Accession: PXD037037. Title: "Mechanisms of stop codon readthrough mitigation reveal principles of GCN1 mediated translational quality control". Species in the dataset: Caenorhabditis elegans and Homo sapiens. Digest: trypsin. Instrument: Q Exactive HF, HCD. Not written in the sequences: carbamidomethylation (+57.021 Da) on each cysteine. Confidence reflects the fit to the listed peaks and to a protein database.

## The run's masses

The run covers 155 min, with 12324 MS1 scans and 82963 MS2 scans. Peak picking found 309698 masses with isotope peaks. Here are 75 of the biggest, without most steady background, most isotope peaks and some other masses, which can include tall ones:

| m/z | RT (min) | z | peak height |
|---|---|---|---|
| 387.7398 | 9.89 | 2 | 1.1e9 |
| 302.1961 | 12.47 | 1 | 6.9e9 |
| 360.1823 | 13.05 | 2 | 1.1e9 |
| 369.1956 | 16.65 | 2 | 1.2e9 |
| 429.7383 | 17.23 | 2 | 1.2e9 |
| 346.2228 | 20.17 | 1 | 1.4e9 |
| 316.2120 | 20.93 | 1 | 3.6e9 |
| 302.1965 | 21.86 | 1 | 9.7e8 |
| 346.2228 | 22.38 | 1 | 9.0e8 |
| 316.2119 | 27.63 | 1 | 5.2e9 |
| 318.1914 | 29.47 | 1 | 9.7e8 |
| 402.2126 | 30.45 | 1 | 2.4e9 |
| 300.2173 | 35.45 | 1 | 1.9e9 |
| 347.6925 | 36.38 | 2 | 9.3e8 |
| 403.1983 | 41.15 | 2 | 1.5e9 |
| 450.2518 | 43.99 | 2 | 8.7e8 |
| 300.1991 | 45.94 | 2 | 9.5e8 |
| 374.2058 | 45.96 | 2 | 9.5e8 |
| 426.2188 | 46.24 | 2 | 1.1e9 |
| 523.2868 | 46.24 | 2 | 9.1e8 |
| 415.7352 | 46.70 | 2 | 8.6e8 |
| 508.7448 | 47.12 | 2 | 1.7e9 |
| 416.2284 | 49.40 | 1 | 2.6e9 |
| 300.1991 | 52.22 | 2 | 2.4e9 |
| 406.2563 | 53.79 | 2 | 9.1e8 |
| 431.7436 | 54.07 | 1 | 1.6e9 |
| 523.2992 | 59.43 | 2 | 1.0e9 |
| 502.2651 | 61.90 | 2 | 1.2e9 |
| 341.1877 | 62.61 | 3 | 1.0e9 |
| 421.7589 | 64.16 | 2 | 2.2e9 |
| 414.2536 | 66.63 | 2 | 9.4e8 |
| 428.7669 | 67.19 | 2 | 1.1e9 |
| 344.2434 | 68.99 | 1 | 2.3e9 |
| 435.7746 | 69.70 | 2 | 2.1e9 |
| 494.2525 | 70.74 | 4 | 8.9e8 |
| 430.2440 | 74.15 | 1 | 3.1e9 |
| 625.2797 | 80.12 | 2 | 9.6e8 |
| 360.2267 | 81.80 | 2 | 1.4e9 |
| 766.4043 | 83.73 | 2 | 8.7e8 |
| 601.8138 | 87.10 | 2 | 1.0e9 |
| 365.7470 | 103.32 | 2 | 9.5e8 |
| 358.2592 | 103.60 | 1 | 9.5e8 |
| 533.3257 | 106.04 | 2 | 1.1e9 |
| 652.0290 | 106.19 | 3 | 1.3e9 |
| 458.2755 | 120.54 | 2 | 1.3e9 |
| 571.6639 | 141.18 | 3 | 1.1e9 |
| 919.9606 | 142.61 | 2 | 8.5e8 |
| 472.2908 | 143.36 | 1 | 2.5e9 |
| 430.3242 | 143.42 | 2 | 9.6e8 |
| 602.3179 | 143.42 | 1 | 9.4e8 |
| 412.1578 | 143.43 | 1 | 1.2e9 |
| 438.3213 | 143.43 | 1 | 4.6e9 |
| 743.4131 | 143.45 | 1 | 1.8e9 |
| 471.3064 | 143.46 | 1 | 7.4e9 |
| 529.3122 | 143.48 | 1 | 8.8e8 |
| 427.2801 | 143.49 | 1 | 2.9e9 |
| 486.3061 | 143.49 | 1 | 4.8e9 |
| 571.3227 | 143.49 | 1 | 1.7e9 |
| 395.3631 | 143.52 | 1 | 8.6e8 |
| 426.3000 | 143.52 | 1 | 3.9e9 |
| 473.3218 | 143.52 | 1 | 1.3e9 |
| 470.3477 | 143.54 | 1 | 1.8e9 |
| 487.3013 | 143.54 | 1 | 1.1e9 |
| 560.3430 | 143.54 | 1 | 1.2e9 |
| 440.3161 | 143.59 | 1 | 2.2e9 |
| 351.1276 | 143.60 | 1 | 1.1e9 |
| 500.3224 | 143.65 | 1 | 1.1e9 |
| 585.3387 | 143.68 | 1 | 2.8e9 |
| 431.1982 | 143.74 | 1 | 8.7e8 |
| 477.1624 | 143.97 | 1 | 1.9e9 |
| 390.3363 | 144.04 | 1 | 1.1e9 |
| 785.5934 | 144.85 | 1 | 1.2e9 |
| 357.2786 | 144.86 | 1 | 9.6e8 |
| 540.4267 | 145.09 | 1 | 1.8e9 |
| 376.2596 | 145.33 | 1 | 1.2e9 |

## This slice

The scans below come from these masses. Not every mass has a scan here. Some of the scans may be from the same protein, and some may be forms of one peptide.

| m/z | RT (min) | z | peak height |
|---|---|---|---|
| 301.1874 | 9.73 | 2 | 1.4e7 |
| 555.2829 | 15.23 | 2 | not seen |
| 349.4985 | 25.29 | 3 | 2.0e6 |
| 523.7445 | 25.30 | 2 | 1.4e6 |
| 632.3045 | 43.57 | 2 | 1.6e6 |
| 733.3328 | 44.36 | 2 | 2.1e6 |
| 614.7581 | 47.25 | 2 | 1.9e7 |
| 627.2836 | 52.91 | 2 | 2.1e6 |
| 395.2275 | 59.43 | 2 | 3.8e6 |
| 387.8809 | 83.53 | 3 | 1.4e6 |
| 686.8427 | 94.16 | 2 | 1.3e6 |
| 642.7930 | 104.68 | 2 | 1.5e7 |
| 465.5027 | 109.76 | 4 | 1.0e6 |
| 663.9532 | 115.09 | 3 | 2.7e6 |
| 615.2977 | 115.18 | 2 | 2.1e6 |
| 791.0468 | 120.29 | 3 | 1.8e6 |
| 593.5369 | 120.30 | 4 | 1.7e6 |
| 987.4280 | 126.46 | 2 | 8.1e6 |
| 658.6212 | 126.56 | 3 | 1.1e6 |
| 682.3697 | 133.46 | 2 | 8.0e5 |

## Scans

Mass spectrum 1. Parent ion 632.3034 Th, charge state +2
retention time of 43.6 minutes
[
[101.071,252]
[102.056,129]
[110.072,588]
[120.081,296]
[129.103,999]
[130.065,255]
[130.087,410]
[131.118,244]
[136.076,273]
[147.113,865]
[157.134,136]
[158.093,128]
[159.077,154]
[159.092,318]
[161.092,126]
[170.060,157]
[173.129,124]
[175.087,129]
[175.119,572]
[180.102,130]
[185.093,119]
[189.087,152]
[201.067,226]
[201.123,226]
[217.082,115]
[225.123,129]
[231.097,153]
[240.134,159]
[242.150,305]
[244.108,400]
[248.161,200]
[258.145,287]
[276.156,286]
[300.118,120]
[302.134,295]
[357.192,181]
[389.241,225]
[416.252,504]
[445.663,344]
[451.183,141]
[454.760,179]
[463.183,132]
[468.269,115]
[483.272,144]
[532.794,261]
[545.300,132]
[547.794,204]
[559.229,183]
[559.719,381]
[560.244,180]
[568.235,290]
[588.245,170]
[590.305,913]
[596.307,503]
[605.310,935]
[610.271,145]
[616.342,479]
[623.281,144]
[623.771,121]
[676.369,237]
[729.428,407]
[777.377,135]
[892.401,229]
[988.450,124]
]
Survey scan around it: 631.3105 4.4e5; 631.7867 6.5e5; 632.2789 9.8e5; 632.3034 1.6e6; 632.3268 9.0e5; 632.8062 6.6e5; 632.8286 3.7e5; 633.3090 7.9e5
Interpreted peaks: 147.11 y1+, 248.16 y2+, 416.25 y4+, 676.37 y6+, 189.09 b2+, 451.18 b4+, 588.25 b5+, 129.10 y1-H2O+, 130.09 y1-NH3+, 161.09 a2+, 560.24 a5+, 110.07 imm. H, 120.08 imm. F, 136.08 imm. Y
Suggested sequence: STFDHPYPATK
Confidence: 70%
Protein: WD_REPEATS_REGION domain-containing protein (swan-2, Q93759), if the peptide is right

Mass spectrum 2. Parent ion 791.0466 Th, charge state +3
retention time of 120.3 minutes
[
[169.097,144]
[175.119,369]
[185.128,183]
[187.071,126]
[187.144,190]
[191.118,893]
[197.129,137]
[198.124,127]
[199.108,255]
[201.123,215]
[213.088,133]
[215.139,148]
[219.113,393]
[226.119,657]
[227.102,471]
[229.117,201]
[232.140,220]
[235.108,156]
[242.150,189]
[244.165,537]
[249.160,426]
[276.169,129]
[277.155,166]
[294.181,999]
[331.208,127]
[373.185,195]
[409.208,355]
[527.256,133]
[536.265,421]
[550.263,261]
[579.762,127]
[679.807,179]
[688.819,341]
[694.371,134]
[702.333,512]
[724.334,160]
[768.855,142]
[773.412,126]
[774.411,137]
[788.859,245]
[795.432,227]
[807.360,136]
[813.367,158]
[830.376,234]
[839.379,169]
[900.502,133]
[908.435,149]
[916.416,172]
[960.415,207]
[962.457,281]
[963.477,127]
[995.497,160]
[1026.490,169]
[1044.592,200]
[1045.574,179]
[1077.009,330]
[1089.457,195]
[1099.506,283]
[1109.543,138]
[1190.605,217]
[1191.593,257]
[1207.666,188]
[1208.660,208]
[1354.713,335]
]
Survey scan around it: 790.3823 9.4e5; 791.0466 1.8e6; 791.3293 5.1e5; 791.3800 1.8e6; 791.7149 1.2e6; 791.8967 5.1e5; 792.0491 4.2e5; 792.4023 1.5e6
Interpreted peaks: 294.18 y2+, 409.21 y3+, 694.37 y6+, 795.43 y7+, 995.50 y9+, 1109.54 y10+, 1026.49 y17++, 1077.01 y18++, 219.11 b2+, 962.46 b8+, 1099.51 b9+, 550.26 b9++, 688.82 b11++, 724.33 b12++, 788.86 b13++, 839.38 b14++, 276.17 y2-H2O+, 277.16 y2-NH3+, 679.81 b11-H2O++, 830.38 b14-H2O++, 916.42 b16-H2O++, 191.12 a2+
Suggested sequence: AFTDELREHYNAETATIDFK
Confidence: 99%
Protein: Serine or cysteine protease inhibitor (srp-1, G5EE40)

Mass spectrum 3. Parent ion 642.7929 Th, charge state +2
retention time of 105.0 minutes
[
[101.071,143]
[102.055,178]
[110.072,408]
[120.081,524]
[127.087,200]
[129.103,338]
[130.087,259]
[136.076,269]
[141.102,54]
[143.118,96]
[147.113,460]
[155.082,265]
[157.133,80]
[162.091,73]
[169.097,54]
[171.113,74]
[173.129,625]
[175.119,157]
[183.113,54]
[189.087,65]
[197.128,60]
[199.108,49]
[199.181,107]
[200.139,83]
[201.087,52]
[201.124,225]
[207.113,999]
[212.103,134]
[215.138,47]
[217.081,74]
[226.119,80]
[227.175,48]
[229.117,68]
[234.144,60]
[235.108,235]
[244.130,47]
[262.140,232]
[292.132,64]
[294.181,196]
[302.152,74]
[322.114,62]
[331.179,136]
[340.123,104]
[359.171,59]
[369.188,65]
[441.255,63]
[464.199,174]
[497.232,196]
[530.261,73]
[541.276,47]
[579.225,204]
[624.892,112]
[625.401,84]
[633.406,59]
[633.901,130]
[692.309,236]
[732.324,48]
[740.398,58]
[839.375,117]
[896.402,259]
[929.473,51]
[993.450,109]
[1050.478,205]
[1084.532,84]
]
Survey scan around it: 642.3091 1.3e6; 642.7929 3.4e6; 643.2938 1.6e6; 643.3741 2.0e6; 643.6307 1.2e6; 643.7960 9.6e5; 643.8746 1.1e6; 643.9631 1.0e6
Interpreted peaks: 147.11 y1+, 262.14 y2+, 464.20 y4+, 579.23 y5+, 692.31 y6+, 839.38 y7+, 896.40 y8+, 993.45 y9+, 497.23 y9++, 1050.48 y10+, 235.11 b2+, 292.13 b3+, 129.10 y1-H2O+, 130.09 y1-NH3+, 244.13 y2-H2O+, 207.11 a2+, 127.09 internal-GP-CO, 155.08 internal-GP, 201.12 internal-LD-CO, 212.10 internal-GPG, 229.12 internal-LD, 302.15 internal-FGP, 359.17 internal-FGPG, 530.26 internal-PGFLD, 120.08 imm. F
Suggested sequence: SFGPGFLDSDDK
Confidence: 99%
Protein: Transthyretin-like protein 2 (ttr-2, P34500)

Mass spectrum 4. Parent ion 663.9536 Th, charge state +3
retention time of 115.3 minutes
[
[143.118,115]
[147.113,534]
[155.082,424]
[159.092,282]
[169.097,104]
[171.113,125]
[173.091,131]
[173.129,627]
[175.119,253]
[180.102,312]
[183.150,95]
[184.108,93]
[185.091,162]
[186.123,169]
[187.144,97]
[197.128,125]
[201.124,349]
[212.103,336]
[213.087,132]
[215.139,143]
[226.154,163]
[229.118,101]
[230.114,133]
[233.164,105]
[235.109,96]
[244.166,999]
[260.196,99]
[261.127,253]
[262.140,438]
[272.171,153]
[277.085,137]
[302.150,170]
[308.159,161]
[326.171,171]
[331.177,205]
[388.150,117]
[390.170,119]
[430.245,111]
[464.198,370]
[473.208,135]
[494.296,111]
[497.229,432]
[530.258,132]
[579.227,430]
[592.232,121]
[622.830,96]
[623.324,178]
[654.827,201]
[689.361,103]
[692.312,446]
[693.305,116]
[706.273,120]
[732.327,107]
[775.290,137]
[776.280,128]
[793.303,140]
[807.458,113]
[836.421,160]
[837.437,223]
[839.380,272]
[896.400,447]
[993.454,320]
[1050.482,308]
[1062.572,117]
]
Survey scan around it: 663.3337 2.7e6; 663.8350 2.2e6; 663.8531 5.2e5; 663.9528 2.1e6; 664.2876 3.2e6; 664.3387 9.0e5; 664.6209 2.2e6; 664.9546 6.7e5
Relative to scan 3, this peptide measures about 705.27 Da heavier. The peaks in common include scan 3's y4+, y5+, y6+, y7+, y8+, y9+, y9++ and y10+.
Interpreted peaks: 147.11 y1+, 262.14 y2+, 464.20 y4+, 579.23 y5+, 692.31 y6+, 839.38 y7+, 896.40 y8+, 993.45 y9+, 497.23 y9++, 1050.48 y10+, 261.13 b2+, 390.17 b3+, 592.23 b5+, 706.27 b6+, 793.30 b7+, 197.13 b2-CH4SO+, 326.17 b3-CH4SO+, 775.29 b7-H2O+, 776.28 b7-NH3+, 212.10 internal-GPG, 302.15 internal-FGP
Suggested sequence: LM(+15.99)ESDNSFGPGFLDSDDK
Confidence: 99%
Protein: Transthyretin-like protein 2 (ttr-2, P34500)

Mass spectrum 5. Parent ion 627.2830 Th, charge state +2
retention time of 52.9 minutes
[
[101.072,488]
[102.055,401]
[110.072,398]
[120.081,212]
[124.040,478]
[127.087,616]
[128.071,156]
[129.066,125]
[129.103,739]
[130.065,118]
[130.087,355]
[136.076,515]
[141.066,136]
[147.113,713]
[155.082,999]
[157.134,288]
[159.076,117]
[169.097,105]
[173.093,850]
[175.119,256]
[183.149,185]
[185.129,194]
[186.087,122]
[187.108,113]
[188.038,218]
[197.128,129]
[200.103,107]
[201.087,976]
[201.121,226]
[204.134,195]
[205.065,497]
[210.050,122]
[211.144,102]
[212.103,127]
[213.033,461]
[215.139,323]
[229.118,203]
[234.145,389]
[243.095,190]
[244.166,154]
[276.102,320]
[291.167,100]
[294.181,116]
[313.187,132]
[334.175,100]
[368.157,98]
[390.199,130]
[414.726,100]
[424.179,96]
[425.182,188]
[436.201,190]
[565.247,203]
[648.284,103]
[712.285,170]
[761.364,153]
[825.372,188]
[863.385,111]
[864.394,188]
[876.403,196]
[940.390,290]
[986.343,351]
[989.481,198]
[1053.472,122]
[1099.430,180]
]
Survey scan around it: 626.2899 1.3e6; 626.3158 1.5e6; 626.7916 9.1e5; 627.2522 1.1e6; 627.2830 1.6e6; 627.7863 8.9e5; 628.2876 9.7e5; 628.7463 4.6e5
Interpreted peaks: 147.11 y1+, 234.15 y2+, 436.20 y4+, 565.25 y5+, 712.29 y6+, 825.37 y7+, 940.39 y8+, 1053.47 y9+, 201.09 b2+, 129.10 y1-H2O+, 130.09 y1-NH3+, 648.28 y6-CH4SO+, 761.36 y7-CH4SO+, 989.48 y9-CH4SO+, 173.09 a2+, 102.06 imm. E
Suggested sequence: AELDLM(+15.99)ESDSK
Confidence: 99%
Protein: Probable prefoldin subunit 6 (pfd-6, P52554)

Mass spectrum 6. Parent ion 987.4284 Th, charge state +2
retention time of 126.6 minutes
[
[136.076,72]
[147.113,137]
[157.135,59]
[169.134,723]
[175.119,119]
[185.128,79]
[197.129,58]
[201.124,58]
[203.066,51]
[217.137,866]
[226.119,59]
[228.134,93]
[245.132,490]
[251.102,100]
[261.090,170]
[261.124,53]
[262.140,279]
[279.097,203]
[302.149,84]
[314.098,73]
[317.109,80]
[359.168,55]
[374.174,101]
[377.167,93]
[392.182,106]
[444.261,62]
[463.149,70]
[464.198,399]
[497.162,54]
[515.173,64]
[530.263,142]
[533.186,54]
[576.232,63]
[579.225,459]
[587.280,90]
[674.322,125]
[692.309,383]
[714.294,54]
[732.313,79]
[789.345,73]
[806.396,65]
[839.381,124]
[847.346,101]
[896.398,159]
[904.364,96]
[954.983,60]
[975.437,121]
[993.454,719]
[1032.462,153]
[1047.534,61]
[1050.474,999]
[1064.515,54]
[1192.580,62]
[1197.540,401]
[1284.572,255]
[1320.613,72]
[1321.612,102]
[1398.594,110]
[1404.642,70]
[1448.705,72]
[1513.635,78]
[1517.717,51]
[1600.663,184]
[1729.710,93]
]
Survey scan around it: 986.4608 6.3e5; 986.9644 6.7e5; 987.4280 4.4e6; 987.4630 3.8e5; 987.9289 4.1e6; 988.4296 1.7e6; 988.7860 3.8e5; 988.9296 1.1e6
Against scan 4, the neutral mass is about 16.00 Da lighter. Shared peaks include scan 4's y2+, y4+, y5+, y6+, y7+, y8+, y9+ and y10+. Shifted by that mass: scan 4's b2+ to 245.13, b3+ to 374.17, b5+ to 576.23.
Interpreted peaks: 147.11 y1+, 262.14 y2+, 377.17 y3+, 464.20 y4+, 579.23 y5+, 692.31 y6+, 839.38 y7+, 896.40 y8+, 993.45 y9+, 1050.47 y10+, 1197.54 y11+, 1284.57 y12+, 1513.64 y14+, 1600.66 y15+, 1729.71 y16+, 245.13 b2+, 374.17 b3+, 576.23 b5+, 975.44 y9-H2O+, 1032.46 y10-H2O+, 217.14 a2+, 203.07 internal-SD, 261.09 internal-ME, 302.15 internal-FGP, 317.11 internal-SDN, 463.15 internal-MESD, 530.26 internal-PGFLD
Suggested sequence: LMESDNSFGPGFLDSDDK
Confidence: 99%
Protein: Transthyretin-like protein 2 (ttr-2, P34500)

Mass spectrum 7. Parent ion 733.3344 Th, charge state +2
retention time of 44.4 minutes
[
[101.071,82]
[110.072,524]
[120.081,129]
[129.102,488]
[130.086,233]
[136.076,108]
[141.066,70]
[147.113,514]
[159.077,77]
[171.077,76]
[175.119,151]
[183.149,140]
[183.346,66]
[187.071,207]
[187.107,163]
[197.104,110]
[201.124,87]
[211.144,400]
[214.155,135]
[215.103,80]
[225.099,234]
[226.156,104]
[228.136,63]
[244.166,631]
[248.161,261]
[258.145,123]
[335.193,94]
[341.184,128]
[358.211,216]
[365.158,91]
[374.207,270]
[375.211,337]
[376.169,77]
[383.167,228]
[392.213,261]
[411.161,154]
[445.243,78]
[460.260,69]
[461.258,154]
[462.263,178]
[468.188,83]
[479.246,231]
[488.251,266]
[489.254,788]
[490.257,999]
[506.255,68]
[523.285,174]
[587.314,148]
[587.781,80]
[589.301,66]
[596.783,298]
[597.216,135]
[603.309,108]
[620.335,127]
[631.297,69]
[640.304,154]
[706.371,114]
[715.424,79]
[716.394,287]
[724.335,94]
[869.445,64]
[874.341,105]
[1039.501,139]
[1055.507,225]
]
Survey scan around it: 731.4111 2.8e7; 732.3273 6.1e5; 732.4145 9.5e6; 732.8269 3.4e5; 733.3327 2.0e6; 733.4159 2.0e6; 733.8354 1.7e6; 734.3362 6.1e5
Interpreted peaks: -
Suggested sequence: unassigned

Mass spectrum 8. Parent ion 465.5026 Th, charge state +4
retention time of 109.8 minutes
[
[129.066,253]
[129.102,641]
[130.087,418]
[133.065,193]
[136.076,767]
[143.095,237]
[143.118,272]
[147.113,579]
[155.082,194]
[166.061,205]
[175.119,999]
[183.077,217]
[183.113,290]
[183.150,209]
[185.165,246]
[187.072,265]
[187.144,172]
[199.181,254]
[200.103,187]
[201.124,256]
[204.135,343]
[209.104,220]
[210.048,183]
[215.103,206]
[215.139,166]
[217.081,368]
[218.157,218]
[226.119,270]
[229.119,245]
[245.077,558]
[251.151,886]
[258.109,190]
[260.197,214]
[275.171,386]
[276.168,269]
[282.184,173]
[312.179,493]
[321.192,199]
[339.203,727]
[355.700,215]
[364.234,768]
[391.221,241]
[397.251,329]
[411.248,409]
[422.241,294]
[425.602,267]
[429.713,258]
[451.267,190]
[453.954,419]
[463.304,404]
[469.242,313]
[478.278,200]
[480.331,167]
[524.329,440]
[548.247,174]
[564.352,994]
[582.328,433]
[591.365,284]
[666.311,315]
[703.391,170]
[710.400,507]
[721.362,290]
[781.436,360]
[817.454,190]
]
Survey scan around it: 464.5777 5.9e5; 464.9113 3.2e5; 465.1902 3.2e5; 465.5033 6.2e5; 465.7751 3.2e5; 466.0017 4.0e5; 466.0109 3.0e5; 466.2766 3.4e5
Interpreted peaks: 175.12 y1+, 312.18 y2+, 411.25 y3+, 524.33 y4+, 710.40 y6+, 355.70 y6++, 781.44 y7+, 391.22 y7++, 251.15 b2+, 364.23 b3+, 463.30 b4+, 591.37 b5+, 258.11 internal-EAG, 478.28 internal-HIVQ
Suggested sequence: IHIVQLDEEAGELVHR selected as M+1
Confidence: 99%
Protein: WD_REPEATS_REGION domain-containing protein (swan-2, Q93759)

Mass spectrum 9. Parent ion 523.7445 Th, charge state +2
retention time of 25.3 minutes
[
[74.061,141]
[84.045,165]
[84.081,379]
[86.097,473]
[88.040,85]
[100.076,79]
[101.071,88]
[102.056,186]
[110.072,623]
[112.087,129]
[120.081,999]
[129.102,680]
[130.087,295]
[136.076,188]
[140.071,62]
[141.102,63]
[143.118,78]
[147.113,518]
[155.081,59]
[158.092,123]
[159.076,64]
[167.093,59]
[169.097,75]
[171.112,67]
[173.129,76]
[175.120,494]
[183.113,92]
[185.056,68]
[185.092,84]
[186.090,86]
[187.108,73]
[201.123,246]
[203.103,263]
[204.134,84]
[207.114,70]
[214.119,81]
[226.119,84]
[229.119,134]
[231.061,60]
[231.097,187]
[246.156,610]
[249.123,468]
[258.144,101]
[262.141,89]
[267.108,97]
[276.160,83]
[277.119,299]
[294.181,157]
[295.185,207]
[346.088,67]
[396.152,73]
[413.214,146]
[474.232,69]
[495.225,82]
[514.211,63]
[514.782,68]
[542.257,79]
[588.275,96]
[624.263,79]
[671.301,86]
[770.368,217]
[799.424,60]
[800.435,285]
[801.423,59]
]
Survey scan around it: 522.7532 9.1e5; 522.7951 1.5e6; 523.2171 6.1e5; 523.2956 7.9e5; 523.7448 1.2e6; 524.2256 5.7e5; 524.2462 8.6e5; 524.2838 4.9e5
Interpreted peaks: 147.11 y1+, 413.21 y3+, 542.26 y4+, 671.30 y5+, 770.37 y6+, 277.12 b2+, 129.10 y1-H2O+, 130.09 y1-NH3+, 258.14 y2-H2O+, 249.12 a2+, 396.15 internal-EEH, 84.05 imm. E-H2O, 84.08 imm. K-NH3, 102.06 imm. E, 110.07 imm. H, 120.08 imm. F
Suggested sequence: FEVEEHEK
Confidence: 99%
Protein: Uncharacterized protein F21D5.5 (F21D5.5, Q19683)

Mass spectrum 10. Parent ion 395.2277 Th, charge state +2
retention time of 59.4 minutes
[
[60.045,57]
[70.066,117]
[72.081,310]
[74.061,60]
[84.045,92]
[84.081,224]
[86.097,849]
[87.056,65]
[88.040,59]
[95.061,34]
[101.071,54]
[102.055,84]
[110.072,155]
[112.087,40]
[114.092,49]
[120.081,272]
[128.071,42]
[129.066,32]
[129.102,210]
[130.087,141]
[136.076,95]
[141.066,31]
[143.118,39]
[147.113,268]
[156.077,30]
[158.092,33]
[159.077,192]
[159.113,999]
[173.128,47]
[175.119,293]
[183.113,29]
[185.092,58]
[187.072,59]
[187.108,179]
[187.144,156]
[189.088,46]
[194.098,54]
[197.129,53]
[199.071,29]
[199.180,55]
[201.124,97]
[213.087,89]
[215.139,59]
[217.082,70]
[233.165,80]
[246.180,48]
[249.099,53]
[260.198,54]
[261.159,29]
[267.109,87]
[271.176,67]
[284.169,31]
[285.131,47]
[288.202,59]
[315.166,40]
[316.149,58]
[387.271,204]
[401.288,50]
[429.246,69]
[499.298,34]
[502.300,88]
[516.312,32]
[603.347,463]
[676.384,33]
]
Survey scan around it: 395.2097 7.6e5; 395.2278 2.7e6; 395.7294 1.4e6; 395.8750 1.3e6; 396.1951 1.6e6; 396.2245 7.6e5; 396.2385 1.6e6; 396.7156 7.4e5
Interpreted peaks: 175.12 y1+, 288.20 y2+, 387.27 y3+, 502.30 y4+, 603.35 y5+, 187.11 b2+, 158.09 y1-NH3+, 271.18 y2-NH3+, 60.05 a1+, 159.11 a2+, 173.13 internal-VT-CO, 183.11 internal-VT-H2O, 189.09 internal-TD-CO, 199.07 internal-TD-H2O, 201.12 internal-VT, 217.08 internal-TD, 316.15 internal-VTD, 72.08 imm. V, 74.06 imm. T, 86.10 imm. L/I, 88.04 imm. D, 112.09 imm. R-NH3
Suggested sequence: SVTDVLR
Confidence: 80%
Protein: Adiponectin receptor protein (paqr-2, Q9N536), if the peptide is right

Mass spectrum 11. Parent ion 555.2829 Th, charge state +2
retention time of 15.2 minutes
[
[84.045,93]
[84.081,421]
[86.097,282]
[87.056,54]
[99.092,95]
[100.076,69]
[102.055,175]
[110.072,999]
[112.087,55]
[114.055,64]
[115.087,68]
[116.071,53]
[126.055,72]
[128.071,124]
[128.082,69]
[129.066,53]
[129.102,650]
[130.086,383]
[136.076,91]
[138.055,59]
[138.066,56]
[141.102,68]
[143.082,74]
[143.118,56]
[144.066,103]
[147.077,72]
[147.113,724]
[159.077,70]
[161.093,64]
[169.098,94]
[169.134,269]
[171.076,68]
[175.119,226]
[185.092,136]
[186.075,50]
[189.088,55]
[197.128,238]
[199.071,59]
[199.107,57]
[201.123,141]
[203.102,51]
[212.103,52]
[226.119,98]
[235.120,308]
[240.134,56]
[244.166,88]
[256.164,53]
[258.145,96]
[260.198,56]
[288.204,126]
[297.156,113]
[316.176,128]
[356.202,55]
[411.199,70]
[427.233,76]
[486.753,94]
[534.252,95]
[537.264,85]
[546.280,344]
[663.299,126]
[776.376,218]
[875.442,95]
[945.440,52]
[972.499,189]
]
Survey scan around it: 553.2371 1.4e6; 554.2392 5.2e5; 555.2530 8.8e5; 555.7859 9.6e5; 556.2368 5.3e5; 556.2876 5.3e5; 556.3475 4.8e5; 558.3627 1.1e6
Interpreted peaks: 147.11 y1+, 534.25 y5+, 663.30 y6+, 776.38 y7+, 875.44 y8+, 972.50 y9+, 486.75 y9++, 235.12 b2+, 129.10 y1-H2O+, 130.09 y1-NH3+, 258.15 y2-H2O+, 316.18 b3-H2O+, 945.44 b9-H2O+, 546.28 prec-H2O++, 169.13 internal-PV-CO, 197.13 internal-PV, 84.05 imm. E-H2O, 84.08 imm. K-NH3, 86.10 imm. L/I, 87.06 imm. N, 102.06 imm. E, 110.07 imm. H
Suggested sequence: HPVIEGNSEK
Confidence: 99%
Protein: DNA mismatch repair proteins mutS family domain-containing protein (msh-2, Q9TXR4)

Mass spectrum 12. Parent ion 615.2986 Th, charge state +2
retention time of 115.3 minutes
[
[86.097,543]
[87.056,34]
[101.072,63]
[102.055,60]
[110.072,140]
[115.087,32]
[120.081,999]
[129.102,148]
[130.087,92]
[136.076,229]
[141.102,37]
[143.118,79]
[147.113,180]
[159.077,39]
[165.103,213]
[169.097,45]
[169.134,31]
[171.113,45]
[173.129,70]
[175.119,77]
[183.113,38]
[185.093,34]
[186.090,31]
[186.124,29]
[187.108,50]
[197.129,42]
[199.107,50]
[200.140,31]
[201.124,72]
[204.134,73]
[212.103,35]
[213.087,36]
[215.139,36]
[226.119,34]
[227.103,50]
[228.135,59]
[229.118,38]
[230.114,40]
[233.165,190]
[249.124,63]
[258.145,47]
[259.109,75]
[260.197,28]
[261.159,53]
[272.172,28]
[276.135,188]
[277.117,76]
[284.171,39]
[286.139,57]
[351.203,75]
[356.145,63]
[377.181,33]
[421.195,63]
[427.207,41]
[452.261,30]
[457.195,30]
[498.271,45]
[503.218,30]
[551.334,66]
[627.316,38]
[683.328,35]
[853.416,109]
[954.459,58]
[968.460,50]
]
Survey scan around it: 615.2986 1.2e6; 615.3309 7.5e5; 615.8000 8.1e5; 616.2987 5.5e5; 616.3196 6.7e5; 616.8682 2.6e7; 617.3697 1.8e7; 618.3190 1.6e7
Interpreted peaks: 147.11 y1+, 204.13 y2+, 351.20 y3+, 498.27 y4+, 627.32 y5+, 853.42 y7+, 427.21 y7++, 954.46 y8+, 276.14 b2+, 377.18 b3+, 129.10 y1-H2O+, 130.09 y1-NH3+, 186.12 y2-H2O+, 187.11 y2-NH3+, 259.11 b2-NH3+, 356.15 internal-PEE, 457.20 internal-TPEE, 503.22 internal-PEEF, 101.07 imm. Q, 102.06 imm. E, 120.08 imm. F
Suggested sequence: FQTPEEFFGK
Confidence: 99%
Protein: Uncharacterized protein F21D5.5 (F21D5.5, Q19683)

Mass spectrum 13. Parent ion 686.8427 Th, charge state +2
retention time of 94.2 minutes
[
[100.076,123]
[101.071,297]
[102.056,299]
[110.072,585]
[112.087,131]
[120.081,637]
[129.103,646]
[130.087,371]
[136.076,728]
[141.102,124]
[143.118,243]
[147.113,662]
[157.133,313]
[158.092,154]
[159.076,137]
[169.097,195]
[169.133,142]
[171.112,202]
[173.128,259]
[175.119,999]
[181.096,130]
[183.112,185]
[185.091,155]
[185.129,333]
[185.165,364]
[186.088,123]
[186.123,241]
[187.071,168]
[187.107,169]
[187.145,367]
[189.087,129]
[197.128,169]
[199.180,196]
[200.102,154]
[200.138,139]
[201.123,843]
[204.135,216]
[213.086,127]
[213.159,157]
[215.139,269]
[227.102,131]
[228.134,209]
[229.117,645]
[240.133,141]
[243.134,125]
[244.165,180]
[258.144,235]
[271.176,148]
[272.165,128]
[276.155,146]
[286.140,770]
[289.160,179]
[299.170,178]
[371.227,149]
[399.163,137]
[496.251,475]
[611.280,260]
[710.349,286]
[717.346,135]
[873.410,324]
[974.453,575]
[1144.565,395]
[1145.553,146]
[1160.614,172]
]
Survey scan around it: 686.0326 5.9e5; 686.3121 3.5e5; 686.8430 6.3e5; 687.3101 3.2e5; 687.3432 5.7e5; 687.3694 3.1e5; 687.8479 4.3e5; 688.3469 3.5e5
Interpreted peaks: 175.12 y1+, 496.25 y4+, 611.28 y5+, 710.35 y6+, 873.41 y7+, 974.45 y8+, 1144.57 y10+, 229.12 b2+, 286.14 b3+, 158.09 y1-NH3+, 201.12 a2+, 258.14 a3+, 102.06 imm. E, 112.09 imm. R-NH3, 136.08 imm. Y
Suggested sequence: VEGLTYVDYASR
Confidence: 99%
Protein: Solute carrier organic anion transporter family member (CELE_F21G4.1, Q93550)

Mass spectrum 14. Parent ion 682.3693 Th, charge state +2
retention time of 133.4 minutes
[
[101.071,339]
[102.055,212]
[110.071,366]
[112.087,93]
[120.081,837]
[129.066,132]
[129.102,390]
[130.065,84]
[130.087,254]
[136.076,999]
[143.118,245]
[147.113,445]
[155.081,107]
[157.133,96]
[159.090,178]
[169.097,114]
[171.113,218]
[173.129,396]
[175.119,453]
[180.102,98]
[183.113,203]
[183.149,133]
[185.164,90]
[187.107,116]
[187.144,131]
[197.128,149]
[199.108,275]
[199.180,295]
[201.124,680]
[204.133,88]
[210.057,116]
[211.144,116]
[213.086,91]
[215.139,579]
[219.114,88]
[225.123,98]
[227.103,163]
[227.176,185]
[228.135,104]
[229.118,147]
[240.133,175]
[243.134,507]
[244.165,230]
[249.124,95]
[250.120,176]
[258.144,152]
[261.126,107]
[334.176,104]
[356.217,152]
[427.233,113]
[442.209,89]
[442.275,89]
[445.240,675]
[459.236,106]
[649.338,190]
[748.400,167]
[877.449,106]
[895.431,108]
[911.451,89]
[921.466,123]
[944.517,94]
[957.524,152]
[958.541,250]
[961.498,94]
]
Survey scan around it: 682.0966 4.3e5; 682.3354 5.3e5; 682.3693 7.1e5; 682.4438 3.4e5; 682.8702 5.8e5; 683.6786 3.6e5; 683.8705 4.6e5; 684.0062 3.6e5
Interpreted peaks: 147.11 y1+, 204.13 y2+, 445.24 y5+, 649.34 y7+, 748.40 y8+, 895.43 y9+, 243.13 b2+, 356.22 b3+, 129.10 y1-H2O+, 130.09 y1-NH3+, 187.11 y2-NH3+, 427.23 y5-H2O+, 944.52 y10-CH4SO+, 225.12 b2-H2O+, 102.06 a1+, 215.14 a2+, 120.08 imm. F
Suggested sequence: EIILM(+15.99)VGFPGSGK
Confidence: 99%
Protein: Uncharacterized protein F21D5.5 (F21D5.5, Q19683)

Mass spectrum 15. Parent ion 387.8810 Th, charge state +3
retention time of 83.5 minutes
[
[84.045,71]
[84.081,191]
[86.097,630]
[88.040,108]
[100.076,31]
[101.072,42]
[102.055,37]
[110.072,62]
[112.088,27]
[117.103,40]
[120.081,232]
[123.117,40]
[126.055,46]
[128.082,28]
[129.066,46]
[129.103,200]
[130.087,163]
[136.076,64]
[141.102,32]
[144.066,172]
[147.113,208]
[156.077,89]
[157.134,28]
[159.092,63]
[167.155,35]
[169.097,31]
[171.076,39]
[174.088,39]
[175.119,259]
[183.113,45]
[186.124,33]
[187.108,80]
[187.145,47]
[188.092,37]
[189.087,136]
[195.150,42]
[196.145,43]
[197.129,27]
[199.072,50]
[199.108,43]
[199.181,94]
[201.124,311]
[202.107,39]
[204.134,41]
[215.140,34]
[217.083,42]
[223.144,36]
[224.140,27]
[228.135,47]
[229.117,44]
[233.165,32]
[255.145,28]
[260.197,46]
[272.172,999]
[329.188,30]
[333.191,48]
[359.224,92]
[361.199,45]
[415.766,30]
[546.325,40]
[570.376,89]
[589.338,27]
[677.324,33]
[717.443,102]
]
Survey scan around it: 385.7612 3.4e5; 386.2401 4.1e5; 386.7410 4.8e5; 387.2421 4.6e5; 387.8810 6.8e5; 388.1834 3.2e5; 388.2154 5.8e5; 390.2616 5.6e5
Interpreted peaks: 147.11 y1+, 260.20 y2+, 570.38 y5+, 717.44 y6+, 359.22 y6++, 415.77 y7++, 217.08 b2+, 129.10 y1-H2O+, 130.09 y1-NH3+, 199.07 b2-H2O+, 88.04 a1+, 189.09 a2+, 361.20 internal-FGR, 84.08 imm. K-NH3, 86.10 imm. L/I, 112.09 imm. R-NH3, 120.08 imm. F
Suggested sequence: DTDLFGRPLK
Confidence: 99%
Protein: Uncharacterized protein F21D5.5 (F21D5.5, Q19683)

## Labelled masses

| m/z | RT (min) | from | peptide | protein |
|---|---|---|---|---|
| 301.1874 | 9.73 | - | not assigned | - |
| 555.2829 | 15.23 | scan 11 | HPVIEGNSEK | msh-2 |
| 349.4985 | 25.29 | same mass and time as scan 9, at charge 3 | FEVEEHEK | F21D5.5 |
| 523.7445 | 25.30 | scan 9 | FEVEEHEK | F21D5.5 |
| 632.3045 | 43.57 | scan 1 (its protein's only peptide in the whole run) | STFDHPYPATK (uncertain) | swan-2, if the peptide is right (rests on one peptide) |
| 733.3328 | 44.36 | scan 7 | not assigned | - |
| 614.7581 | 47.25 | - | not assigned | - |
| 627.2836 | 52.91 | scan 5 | AELDLM(+15.99)ESDSK | pfd-6 |
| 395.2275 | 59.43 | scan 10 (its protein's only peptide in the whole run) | SVTDVLR (uncertain) | paqr-2, if the peptide is right (rests on one peptide) |
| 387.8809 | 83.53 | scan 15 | DTDLFGRPLK | F21D5.5 |
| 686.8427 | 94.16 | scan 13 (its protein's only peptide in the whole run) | VEGLTYVDYASR | Solute carrier organic anion transporter family member (Q93550) (rests on one peptide) |
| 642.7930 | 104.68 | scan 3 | SFGPGFLDSDDK | ttr-2 |
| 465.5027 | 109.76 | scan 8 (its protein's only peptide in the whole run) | IHIVQLDEEAGELVHR selected as M+1 | swan-2 (rests on one peptide) |
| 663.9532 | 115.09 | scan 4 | LM(+15.99)ESDNSFGPGFLDSDDK | ttr-2 |
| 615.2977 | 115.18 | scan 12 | FQTPEEFFGK | F21D5.5 |
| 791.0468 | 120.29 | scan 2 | AFTDELREHYNAETATIDFK | srp-1 |
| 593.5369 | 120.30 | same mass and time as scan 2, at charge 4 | AFTDELREHYNAETATIDFK | srp-1 |
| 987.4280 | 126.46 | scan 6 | LMESDNSFGPGFLDSDDK | ttr-2 |
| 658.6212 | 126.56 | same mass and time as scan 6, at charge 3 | LMESDNSFGPGFLDSDDK | ttr-2 |
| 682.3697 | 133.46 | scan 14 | EIILM(+15.99)VGFPGSGK | F21D5.5 |

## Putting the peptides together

- Scans 3, 4 and 6: 2 peptides of Transthyretin-like protein 2 (ttr-2, P34500). These scans cover residues 47-64 of its 148 residues.
- Scans 9, 12, 14 and 15: 4 peptides of Uncharacterized protein F21D5.5 (F21D5.5, Q19683). These scans cover residues 17-26, 204-213, 251-263 and 392-399 of its 407 residues.